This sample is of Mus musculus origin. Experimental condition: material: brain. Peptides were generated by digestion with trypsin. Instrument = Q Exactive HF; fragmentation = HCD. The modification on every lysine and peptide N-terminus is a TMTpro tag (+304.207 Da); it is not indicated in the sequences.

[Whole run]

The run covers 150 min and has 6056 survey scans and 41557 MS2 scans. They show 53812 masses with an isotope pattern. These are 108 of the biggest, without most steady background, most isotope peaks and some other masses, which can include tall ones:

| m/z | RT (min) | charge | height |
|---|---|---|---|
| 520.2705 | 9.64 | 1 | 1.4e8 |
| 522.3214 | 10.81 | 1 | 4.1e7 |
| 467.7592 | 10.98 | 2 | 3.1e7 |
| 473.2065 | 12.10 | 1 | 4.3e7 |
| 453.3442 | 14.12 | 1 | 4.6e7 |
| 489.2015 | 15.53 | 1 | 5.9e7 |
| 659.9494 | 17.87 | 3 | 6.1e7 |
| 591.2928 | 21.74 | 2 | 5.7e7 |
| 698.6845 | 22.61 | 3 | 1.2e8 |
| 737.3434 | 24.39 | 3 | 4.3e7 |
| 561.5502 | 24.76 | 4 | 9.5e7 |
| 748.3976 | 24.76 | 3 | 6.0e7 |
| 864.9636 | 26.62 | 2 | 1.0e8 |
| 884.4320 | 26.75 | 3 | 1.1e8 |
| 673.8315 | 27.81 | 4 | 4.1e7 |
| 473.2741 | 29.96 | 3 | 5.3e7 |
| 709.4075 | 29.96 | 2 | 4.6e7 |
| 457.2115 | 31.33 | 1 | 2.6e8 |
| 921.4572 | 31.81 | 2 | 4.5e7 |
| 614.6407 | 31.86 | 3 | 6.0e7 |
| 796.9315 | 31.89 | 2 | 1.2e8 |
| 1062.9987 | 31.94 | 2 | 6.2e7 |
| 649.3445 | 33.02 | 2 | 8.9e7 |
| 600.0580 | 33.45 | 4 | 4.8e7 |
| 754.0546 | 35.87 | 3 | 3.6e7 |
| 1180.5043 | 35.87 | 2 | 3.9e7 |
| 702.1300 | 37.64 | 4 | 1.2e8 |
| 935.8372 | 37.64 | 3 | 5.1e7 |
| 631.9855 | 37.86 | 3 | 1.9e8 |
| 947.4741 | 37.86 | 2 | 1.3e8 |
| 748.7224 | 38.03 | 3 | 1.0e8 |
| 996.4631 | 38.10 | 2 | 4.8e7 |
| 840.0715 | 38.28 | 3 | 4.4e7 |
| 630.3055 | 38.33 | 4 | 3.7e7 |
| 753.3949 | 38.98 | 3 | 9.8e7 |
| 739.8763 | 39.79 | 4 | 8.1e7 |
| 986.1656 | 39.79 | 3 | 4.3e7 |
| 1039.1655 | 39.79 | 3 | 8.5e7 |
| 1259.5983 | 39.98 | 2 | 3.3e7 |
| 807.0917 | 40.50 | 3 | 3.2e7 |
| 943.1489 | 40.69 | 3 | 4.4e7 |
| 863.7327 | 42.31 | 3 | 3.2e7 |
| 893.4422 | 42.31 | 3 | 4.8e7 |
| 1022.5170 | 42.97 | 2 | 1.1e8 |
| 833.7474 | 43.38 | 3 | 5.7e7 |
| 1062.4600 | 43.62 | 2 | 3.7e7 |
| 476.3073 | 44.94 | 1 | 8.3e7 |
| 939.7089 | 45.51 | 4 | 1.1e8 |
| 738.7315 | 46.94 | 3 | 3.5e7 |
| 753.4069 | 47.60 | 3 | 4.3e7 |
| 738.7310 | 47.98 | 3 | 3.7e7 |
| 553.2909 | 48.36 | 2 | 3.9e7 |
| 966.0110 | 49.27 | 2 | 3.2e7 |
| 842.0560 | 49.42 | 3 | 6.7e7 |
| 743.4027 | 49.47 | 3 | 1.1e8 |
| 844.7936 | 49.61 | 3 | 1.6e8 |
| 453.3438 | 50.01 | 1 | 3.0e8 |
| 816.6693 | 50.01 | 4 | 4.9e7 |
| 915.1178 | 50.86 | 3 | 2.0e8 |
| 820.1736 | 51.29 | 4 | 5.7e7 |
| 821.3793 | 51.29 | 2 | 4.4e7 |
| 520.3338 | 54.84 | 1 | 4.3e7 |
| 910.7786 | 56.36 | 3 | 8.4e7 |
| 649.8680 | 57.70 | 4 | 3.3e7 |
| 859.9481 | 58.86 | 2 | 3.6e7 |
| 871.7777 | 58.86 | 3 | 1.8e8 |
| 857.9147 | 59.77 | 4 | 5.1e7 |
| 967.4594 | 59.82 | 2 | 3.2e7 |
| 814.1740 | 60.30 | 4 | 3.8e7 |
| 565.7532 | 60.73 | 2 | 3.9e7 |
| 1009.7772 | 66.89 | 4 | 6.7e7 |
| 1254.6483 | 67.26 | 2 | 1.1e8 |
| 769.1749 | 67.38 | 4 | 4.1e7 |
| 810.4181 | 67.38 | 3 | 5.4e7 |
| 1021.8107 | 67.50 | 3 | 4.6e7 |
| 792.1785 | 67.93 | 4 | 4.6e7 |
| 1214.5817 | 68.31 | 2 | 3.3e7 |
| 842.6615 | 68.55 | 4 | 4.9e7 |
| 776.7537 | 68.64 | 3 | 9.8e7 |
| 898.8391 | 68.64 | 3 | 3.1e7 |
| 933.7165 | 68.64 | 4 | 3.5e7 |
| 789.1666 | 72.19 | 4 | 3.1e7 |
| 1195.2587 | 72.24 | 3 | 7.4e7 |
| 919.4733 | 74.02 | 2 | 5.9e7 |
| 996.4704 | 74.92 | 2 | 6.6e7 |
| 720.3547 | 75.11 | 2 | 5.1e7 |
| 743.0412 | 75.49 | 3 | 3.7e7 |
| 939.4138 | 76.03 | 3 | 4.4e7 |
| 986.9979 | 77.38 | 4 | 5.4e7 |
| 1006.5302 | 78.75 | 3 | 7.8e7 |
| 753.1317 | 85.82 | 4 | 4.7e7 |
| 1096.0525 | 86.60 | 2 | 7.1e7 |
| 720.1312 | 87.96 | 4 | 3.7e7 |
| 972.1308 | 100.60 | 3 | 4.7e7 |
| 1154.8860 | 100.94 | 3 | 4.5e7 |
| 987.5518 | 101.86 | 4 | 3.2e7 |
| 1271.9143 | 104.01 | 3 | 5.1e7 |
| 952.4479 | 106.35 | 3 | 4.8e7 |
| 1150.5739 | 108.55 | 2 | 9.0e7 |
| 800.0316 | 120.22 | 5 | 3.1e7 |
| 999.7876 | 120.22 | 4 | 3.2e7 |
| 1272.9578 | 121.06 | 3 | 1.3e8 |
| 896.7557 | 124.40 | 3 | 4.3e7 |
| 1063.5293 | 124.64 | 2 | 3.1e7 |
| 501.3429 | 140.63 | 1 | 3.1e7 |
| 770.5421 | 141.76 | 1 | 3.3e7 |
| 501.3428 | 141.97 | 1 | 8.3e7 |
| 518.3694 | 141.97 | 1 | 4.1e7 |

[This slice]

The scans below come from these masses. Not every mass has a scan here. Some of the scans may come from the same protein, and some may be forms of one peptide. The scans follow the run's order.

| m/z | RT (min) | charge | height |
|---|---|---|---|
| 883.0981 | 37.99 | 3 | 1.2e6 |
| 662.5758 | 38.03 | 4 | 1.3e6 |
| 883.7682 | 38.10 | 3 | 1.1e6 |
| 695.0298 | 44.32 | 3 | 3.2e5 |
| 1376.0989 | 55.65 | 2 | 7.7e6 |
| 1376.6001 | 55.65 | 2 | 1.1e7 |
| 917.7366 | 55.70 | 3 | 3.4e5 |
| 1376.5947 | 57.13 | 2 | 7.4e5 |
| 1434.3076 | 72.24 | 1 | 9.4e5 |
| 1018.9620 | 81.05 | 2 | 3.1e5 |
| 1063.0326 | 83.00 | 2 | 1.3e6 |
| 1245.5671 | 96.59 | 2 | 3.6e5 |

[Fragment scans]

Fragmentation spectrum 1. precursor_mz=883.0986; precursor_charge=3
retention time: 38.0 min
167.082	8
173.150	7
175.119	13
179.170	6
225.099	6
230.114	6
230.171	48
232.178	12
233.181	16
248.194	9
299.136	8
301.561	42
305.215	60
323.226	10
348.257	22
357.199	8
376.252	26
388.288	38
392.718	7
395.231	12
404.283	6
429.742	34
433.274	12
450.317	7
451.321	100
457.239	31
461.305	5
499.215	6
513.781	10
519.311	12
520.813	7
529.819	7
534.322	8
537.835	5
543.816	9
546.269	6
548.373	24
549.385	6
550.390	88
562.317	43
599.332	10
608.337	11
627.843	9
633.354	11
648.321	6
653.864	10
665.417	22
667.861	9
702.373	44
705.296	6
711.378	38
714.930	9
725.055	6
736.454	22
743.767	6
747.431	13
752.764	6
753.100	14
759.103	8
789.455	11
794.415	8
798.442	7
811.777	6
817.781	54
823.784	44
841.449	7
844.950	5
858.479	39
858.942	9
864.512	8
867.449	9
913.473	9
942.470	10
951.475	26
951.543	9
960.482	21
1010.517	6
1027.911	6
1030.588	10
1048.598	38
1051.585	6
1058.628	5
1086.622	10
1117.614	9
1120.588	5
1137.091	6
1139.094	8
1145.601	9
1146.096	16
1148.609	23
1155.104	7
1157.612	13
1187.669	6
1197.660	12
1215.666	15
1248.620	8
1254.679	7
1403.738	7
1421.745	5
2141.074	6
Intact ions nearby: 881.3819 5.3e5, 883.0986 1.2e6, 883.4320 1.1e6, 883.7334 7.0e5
Proposed sequence: AGEARS[Phospho]PLEHS[Phospho]PSQADVK
Assignment confidence: confident
What each peak is: 305.215 (intact tag) | 348.257 (a_1+) | 376.252 (b_1+) | 395.231 (b_5++) | 429.742 (b_6-H3PO4++) | 433.274 (b_2+) | 451.321 (y_1+) | 499.215 (int(PSQAD)) | 534.322 (a_3+) | 550.390 (y_2+) | 562.317 (b_3+) | 599.332 (b_9-H3PO4++) | 627.843 (y_9-H3PO4++) | 633.354 (b_4+) | 648.321 (b_9++) | 665.417 (y_3+) | 667.861 (b_10-H3PO4++) | 736.454 (y_4+) | 789.455 (b_5+) | 858.479 (b_6-H3PO4+) | 864.512 (y_5+) | 951.543 (y_6+) | 1030.588 (y_7-H2O+) | 1048.598 (y_7+) | 1117.614 (y_8-H3PO4+) | 1197.660 (b_9-H3PO4+) | 1254.679 (y_9-H3PO4+)

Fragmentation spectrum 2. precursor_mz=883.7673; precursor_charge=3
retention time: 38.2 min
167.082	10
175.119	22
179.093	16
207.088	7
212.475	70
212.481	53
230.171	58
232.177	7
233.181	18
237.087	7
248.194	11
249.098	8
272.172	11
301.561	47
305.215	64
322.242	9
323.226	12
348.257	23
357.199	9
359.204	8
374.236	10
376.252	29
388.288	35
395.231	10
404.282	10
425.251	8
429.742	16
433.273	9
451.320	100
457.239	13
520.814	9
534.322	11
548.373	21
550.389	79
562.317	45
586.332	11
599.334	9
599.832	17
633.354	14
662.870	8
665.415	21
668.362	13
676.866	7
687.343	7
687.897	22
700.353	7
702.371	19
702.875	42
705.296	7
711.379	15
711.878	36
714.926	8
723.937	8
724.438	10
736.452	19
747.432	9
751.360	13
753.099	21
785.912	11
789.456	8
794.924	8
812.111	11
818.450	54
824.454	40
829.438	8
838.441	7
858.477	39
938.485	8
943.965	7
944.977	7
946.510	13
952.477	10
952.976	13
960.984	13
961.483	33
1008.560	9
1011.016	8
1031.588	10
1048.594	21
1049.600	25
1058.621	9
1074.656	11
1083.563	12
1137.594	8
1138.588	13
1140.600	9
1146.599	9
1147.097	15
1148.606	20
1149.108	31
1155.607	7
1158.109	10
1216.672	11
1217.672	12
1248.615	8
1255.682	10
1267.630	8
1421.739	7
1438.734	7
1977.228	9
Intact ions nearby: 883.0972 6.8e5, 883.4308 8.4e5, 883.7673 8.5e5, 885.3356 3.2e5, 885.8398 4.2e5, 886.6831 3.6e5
Proposed sequence: AGEARS[Phospho]PLEHS[Phospho]PSQADVK selected as M+2
Assignment confidence: confident
What each peak is: 305.215 (intact tag) | 348.257 (a_1+) | 376.252 (b_1+) | 395.231 (b_5++) | 429.742 (b_6-H3PO4++) | 433.273 (b_2+) | 451.320 (y_1+) | 534.322 (a_3+) | 550.389 (y_2+) | 562.317 (b_3+) | 599.334 (b_9-H3PO4++) | 599.832 (b_9-H3PO4++ isotope) | 633.354 (b_4+) | 665.415 (y_3+) | 736.452 (y_4+) | 751.360 (b_11-H3PO4++) | 789.456 (b_5+) | 858.477 (b_6-H3PO4+) | 1048.594 (y_7+) | 1049.600 (y_7+ isotope)

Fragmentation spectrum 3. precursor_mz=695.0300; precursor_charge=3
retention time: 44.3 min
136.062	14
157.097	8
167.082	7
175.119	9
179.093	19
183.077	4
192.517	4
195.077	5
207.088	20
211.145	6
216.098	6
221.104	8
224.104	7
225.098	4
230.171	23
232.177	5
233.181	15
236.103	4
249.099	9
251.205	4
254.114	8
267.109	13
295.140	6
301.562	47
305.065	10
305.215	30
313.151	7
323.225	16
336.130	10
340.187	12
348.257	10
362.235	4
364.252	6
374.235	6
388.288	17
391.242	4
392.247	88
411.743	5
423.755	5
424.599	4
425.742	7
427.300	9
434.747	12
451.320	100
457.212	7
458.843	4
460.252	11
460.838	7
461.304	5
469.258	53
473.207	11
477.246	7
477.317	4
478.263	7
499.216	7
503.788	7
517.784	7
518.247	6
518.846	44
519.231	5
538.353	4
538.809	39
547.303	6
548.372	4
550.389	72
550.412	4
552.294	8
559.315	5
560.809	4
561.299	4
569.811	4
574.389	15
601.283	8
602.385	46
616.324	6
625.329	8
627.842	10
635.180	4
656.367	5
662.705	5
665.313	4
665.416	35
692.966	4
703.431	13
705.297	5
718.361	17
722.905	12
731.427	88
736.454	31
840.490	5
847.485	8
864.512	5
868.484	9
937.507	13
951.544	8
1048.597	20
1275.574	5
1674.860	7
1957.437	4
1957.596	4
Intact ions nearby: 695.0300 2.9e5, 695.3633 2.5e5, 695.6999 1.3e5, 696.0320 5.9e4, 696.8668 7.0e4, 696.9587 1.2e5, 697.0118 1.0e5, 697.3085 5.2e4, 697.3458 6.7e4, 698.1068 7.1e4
Compared with scan 1, the neutral mass is about 564.21 Da lighter. Recurring here: scan 1's y_1+, y_2+, y_3+, y_4+, y_5+, y_6+ and y_7+.
Proposed sequence: SPLEHS[Phospho]PSQADVK
Assignment confidence: confident
What each peak is: 211.145 (int(PL)) | 216.098 (int(SQ)) | 249.099 (int(EH-H2O)) | 267.109 (int(EH)) | 295.140 (int(PSQ-H2O)) | 305.065 (int(HS[Phospho])) | 305.215 (intact tag) | 313.151 (int(PSQ)) | 340.187 (int(PLE)) | 364.252 (a_1+) | 392.247 (b_1+) | 423.755 (y_5-H2O++) | 425.742 (b_5-H2O++) | 434.747 (b_5++) | 451.320 (y_1+) | 461.304 (a_2+) | 469.258 (b_6-H3PO4++) | 477.246 (int(PLEH)) | 499.216 (int(PSQAD)) | 517.784 (b_7-H3PO4++) | 518.247 (b_6++) | 550.389 (y_2+) | 559.315 (y_8-H3PO4++) | 561.299 (b_8-H3PO4++) | 574.389 (a_3+) | 601.283 (b_8-H2O++) | 602.385 (b_3+) | 625.329 (b_9-H3PO4++) | 627.842 (y_9-H3PO4++) | 665.313 (b_9-H2O++) | 665.416 (y_3+) | 703.431 (a_4+) | 718.361 (b_11-H3PO4++) | 731.427 (b_4+) | 736.454 (y_4+) | 840.490 (a_5+) | 847.485 (y_5-NH3+) | 864.512 (y_5+) | 868.484 (b_5+) | 937.507 (b_6-H3PO4+) | 951.544 (y_6+) | 1048.597 (y_7+)

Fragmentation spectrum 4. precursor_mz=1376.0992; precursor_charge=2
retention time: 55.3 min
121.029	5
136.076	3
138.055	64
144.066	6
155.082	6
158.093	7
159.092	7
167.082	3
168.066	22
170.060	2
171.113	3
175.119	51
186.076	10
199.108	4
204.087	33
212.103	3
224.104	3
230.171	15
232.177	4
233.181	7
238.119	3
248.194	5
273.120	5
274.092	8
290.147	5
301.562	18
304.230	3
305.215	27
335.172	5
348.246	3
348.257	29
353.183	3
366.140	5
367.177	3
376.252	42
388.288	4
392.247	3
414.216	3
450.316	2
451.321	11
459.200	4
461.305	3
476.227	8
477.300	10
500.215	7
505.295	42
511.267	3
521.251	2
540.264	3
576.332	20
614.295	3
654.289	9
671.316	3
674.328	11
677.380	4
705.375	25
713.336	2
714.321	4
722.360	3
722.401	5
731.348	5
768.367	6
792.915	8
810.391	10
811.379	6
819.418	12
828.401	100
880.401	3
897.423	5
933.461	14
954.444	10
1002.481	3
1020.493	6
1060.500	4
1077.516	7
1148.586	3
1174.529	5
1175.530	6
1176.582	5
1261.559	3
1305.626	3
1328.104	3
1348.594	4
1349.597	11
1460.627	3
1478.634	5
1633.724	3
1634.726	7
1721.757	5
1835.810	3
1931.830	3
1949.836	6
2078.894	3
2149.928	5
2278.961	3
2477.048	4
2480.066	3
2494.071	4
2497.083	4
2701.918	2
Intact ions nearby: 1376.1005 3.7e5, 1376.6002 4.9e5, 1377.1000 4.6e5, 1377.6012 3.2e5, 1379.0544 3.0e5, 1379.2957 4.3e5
Proposed sequence: AEAENNSGVESSGYGS[Phospho]PGPTWDR
Assignment confidence: confident
What each peak is: 136.076 (imm. Y) | 155.082 (int(PG)) | 158.093 (y_1-NH3+) | 159.092 (imm. W) | 171.113 (int(PT-CO)) | 175.119 (y_1+) | 199.108 (int(PT)) | 273.120 (y_2-NH3+) | 290.147 (y_2+) | 305.215 (intact tag) | 348.257 (a_1+) | 353.183 (int(PGPT)) | 376.252 (b_1+) | 459.200 (y_3-NH3+) | 476.227 (y_3+) | 477.300 (a_2+) | 500.215 (int(PTWD)) | 505.295 (b_2+) | 576.332 (b_3+) | 654.289 (int(PGPTWD)) | 674.328 (y_5+) | 677.380 (a_4+) | 705.375 (b_4+) | 713.336 (y_6-H2O+) | 714.321 (y_6-NH3+) | 731.348 (y_6+) | 810.391 (y_7-H2O+) | 811.379 (y_7-NH3+) | 819.418 (b_5+) | 828.401 (y_7+) | 897.423 (y_8-H3PO4+) | 933.461 (b_6+) | 954.444 (y_9-H3PO4+) | 1002.481 (b_7-H2O+) | 1020.493 (b_7+) | 1077.516 (b_8+) | 1148.586 (a_9+) | 1174.529 (y_11-H3PO4+) | 1175.530 (y_11-H3PO4+ isotope) | 1176.582 (b_9+) | 1261.559 (y_12-H3PO4+) | 1305.626 (b_10+) | 1348.594 (y_13-H3PO4+) | 1633.724 (y_16-H3PO4+)

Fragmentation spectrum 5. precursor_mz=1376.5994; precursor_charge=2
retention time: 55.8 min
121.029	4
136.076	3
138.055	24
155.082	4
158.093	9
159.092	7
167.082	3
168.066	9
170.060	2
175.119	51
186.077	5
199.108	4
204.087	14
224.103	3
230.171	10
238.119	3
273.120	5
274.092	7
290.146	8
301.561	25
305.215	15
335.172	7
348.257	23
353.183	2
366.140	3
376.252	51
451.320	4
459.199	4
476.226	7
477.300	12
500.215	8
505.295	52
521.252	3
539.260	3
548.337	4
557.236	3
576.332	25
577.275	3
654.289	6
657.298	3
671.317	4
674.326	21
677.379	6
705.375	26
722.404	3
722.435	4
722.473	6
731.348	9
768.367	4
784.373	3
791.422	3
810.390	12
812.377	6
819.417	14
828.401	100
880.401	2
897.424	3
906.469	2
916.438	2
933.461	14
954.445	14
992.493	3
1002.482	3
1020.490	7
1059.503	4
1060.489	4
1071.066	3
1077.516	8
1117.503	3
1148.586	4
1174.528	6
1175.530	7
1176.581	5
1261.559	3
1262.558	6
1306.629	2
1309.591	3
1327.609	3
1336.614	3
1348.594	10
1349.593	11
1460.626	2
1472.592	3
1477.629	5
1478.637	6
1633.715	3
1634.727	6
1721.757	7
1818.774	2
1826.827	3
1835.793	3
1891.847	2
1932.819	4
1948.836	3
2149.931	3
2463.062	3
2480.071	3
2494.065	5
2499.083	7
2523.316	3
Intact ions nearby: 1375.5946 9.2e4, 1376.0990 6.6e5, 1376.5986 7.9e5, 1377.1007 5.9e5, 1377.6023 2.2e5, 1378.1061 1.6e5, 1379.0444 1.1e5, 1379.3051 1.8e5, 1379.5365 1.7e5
Proposed sequence: AEAENNSGVESSGYGS[Phospho]PGPTWDR selected as M+1
Assignment confidence: confident
What each peak is: 136.076 (imm. Y) | 155.082 (int(PG)) | 158.093 (y_1-NH3+) | 159.092 (imm. W) | 175.119 (y_1+) | 199.108 (int(PT)) | 273.120 (y_2-NH3+) | 290.146 (y_2+) | 305.215 (intact tag) | 348.257 (a_1+) | 353.183 (int(PGPT)) | 376.252 (b_1+) | 459.199 (y_3-NH3+) | 476.226 (y_3+) | 477.300 (a_2+) | 500.215 (int(PTWD)) | 505.295 (b_2+) | 539.260 (int(PGPTW)) | 548.337 (a_3+) | 576.332 (b_3+) | 577.275 (y_4+) | 654.289 (int(PGPTWD)) | 657.298 (y_5-NH3+) | 674.326 (y_5+) | 677.379 (a_4+) | 705.375 (b_4+) | 731.348 (y_6+) | 791.422 (a_5+) | 810.390 (y_7-H2O+) | 819.417 (b_5+) | 828.401 (y_7+) | 897.424 (y_8-H3PO4+) | 916.438 (b_6-NH3+) | 933.461 (b_6+) | 954.445 (y_9-H3PO4+) | 992.493 (a_7+) | 1002.482 (b_7-H2O+) | 1020.490 (b_7+) | 1059.503 (b_8-H2O+) | 1060.489 (b_8-NH3+) | 1077.516 (b_8+) | 1117.503 (y_10-H3PO4+) | 1148.586 (a_9+) | 1174.528 (y_11-H3PO4+) | 1175.530 (y_11-H3PO4+ isotope) | 1176.581 (b_9+) | 1261.559 (y_12-H3PO4+) | 1262.558 (y_12-H3PO4+ isotope) | 1348.594 (y_13-H3PO4+) | 1349.593 (y_13-H3PO4+ isotope) | 1477.629 (y_14-H3PO4+) | 1478.637 (y_14-H3PO4+ isotope) | 1633.715 (y_16-H3PO4+) | 1634.727 (y_16-H3PO4+ isotope) | 1948.836 (y_19-H3PO4+)

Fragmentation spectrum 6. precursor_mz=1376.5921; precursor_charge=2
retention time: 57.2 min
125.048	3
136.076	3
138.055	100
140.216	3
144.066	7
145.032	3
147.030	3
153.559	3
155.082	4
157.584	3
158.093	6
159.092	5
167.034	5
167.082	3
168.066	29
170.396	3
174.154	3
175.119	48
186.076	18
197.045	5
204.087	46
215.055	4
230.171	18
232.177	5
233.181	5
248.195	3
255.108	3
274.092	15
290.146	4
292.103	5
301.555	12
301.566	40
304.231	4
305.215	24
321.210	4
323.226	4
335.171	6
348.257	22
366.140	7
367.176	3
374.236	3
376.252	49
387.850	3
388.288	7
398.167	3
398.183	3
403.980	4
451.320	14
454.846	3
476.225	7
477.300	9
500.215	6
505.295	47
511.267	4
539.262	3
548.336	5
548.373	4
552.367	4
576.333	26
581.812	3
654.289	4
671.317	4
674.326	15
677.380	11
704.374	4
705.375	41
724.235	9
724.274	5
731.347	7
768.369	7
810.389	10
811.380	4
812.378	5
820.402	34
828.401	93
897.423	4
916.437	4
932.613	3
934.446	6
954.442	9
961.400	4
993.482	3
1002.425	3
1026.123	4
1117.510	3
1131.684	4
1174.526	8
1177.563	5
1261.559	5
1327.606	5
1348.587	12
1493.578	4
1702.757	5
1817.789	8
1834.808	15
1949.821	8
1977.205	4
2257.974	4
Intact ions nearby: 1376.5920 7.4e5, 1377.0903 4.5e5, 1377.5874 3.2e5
Proposed sequence: AEAENNSGVESSGYGS[Phospho]PGPTWDR selected as M+1
Assignment confidence: tentative
Competing matches: AEAEN[Deamidated]NS[Phospho]GVESSGYGSPGPTWDR (doubtful)
What each peak is under the best match: 136.076 (imm. Y) | 155.082 (int(PG)) | 158.093 (y_1-NH3+) | 159.092 (imm. W) | 175.119 (y_1+) | 290.146 (y_2+) | 305.215 (intact tag) | 348.257 (a_1+) | 376.252 (b_1+) | 476.225 (y_3+) | 477.300 (a_2+) | 500.215 (int(PTWD)) | 505.295 (b_2+) | 539.262 (int(PGPTW)) | 548.336 (a_3+) | 576.333 (b_3+) | 654.289 (int(PGPTWD)) | 674.326 (y_5+) | 677.380 (a_4+) | 705.375 (b_4+) | 731.347 (y_6+) | 810.389 (y_7-H2O+) | 811.380 (y_7-NH3+) | 812.378 (y_7-NH3+ isotope) | 828.401 (y_7+) | 897.423 (y_8-H3PO4+) | 916.437 (b_6-NH3+) | 954.442 (y_9-H3PO4+) | 1117.510 (y_10-H3PO4+) | 1174.526 (y_11-H3PO4+) | 1261.559 (y_12-H3PO4+) | 1348.587 (y_13-H3PO4+) | 1834.808 (y_18-H3PO4+) | 2257.974 (b_20-H2O+)

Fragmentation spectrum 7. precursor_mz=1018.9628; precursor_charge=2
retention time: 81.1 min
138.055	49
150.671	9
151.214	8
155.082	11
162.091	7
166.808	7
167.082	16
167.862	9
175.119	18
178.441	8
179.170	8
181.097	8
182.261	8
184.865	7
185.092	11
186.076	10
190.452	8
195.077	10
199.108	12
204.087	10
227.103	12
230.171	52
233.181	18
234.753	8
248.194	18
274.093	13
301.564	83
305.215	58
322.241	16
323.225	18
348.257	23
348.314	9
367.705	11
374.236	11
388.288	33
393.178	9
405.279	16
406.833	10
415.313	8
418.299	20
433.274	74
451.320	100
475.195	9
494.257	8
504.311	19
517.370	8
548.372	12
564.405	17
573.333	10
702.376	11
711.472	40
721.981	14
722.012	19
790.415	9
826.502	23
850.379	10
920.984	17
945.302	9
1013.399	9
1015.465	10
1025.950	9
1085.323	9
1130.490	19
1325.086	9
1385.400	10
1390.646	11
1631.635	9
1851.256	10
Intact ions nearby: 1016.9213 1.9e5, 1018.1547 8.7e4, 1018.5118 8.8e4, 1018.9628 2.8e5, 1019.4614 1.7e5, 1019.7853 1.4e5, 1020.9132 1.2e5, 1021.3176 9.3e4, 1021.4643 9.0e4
Proposed sequence: QAS[Phospho]ES[Phospho]EDDFIK
Assignment confidence: fairly confident
What each peak is: 305.215 (intact tag) | 405.279 (a_1+) | 433.274 (b_1+) | 451.320 (y_1+) | 504.311 (b_2+) | 564.405 (y_2+) | 573.333 (b_3-H3PO4+) | 702.376 (b_4-H3PO4+) | 711.472 (y_3+) | 826.502 (y_4+)

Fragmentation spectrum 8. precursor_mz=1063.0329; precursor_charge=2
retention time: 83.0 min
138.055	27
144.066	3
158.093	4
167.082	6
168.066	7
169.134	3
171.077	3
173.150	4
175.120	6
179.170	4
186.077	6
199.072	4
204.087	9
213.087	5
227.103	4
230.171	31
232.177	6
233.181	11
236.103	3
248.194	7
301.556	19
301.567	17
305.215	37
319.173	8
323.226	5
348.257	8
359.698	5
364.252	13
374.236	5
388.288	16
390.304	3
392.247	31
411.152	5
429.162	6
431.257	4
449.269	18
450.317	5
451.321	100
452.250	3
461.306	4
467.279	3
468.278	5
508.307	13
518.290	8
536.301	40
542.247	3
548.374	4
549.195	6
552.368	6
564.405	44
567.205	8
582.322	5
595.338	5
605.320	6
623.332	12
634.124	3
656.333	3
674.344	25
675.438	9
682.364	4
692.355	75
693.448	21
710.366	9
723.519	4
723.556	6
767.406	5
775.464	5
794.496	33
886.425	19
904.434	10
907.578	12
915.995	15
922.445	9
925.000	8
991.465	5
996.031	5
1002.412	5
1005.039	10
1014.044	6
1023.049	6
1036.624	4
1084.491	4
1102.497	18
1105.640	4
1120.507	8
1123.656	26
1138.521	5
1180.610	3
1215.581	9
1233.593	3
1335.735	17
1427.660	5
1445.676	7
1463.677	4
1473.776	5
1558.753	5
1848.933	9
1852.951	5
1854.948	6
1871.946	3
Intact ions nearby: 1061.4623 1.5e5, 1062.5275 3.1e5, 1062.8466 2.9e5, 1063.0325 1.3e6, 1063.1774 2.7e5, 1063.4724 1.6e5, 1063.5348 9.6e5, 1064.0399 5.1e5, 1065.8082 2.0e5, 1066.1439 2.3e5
Proposed sequence: SGSSS[Phospho]PDSEITELK
Assignment confidence: confident
What each peak is: 213.087 (int(PD)) | 305.215 (intact tag) | 364.252 (a_1+) | 392.247 (b_1+) | 429.162 (int(PDSE)) | 431.257 (b_2-H2O+) | 449.269 (b_2+) | 451.321 (y_1+) | 508.307 (a_3+) | 518.290 (b_3-H2O+) | 536.301 (b_3+) | 542.247 (int(PDSEI)) | 564.405 (y_2+) | 595.338 (a_4+) | 605.320 (b_4-H2O+) | 623.332 (b_4+) | 675.438 (y_3-H2O+) | 692.355 (b_5-H3PO4+) | 693.448 (y_3+) | 794.496 (y_4+) | 904.434 (b_7-H3PO4+) | 907.578 (y_5+) | 991.465 (b_8-H3PO4+) | 1002.412 (b_7+) | 1014.044 (precursor-H3PO4++) | 1036.624 (y_6+) | 1105.640 (y_7-H2O+) | 1120.507 (b_9-H3PO4+) | 1123.656 (y_7+) | 1233.593 (b_10-H3PO4+) | 1335.735 (y_9+) | 1463.677 (b_12-H3PO4+)

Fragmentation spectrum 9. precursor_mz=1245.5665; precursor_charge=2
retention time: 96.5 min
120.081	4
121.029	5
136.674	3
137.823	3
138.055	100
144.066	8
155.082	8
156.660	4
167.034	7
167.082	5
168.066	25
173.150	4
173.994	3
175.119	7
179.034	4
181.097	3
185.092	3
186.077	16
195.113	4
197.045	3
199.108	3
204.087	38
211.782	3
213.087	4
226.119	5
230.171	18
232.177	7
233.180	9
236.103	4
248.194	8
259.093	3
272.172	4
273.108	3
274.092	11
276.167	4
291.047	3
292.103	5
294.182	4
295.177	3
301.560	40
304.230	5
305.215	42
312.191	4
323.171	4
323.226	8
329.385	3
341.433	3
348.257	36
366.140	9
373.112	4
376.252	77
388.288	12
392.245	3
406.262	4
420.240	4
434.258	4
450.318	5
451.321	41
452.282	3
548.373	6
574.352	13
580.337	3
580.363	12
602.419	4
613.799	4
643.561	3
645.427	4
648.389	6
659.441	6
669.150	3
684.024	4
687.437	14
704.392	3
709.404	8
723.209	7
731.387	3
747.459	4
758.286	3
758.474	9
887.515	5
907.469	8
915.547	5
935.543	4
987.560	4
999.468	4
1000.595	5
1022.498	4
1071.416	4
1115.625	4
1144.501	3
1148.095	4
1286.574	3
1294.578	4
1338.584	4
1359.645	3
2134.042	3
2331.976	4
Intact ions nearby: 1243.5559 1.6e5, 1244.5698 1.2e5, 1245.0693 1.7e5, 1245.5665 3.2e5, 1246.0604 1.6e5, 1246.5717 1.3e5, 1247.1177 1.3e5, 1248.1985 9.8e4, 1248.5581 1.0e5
Proposed sequence: APTLAELDS[Phospho]SDS[Phospho]EEEK selected as M+1
Assignment confidence: tentative
Competing matches: APTLAELDSS[Phospho]DS[Phospho]EEEK selected as M+1 (doubtful)
The doubt is over which residue is modified.
What each peak is under the best match: 294.182 (int(PTL-H2O)) | 305.215 (intact tag) | 312.191 (int(PTL)) | 348.257 (a_1+) | 376.252 (b_1+) | 451.321 (y_1+) | 574.352 (b_3+) | 580.363 (y_2+) | 659.441 (a_4+) | 687.437 (b_4+) | 709.404 (y_3+) | 758.474 (b_5+) | 887.515 (b_6+) | 907.469 (y_5-H3PO4+) | 1000.595 (b_7+) | 1022.498 (y_6-H3PO4+) | 1115.625 (b_8+)

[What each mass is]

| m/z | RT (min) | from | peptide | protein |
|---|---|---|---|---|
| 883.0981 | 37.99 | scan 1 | AGEARS[Phospho]PLEHS[Phospho]PSQADVK | Kcnh5 |
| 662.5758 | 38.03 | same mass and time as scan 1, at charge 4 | AGEARS[Phospho]PLEHS[Phospho]PSQADVK | Kcnh5 |
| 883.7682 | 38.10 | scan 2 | AGEARS[Phospho]PLEHS[Phospho]PSQADVK selected as M+2 | Kcnh5 |
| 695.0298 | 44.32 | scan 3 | SPLEHS[Phospho]PSQADVK | Kcnh5 |
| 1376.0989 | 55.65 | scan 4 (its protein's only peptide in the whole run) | AEAENNSGVESSGYGS[Phospho]PGPTWDR | Dhx9 (or a close relative) (rests on one peptide) |
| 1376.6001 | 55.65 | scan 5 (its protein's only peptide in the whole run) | AEAENNSGVESSGYGS[Phospho]PGPTWDR selected as M+1 | Dhx9 (or a close relative) (rests on one peptide) |
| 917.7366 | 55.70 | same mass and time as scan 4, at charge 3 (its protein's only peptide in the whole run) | AEAENNSGVESSGYGS[Phospho]PGPTWDR | Dhx9 (or a close relative) (rests on one peptide) |
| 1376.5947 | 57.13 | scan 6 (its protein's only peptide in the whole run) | AEAENNSGVESSGYGS[Phospho]PGPTWDR selected as M+1 (modification uncertain) | Dhx9 (or a close relative) (rests on one peptide) |
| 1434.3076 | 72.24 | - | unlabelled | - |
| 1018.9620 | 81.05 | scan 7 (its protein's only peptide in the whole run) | QAS[Phospho]ES[Phospho]EDDFIK | Ubn1 (rests on one peptide) |
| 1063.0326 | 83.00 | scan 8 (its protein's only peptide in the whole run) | SGSSS[Phospho]PDSEITELK | Ctps1 (rests on one peptide) |
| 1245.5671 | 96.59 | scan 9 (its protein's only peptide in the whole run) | APTLAELDS[Phospho]SDS[Phospho]EEEK selected as M+1 (site uncertain) | Spire1 (rests on one peptide) |

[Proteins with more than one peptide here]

- Scans 1, 2 and 3: 2 peptides of Voltage-gated delayed rectifier potassium channel KCNH5 (Kcnh5, Q920E3). These scans cover residues 878-895 of its 988 residues.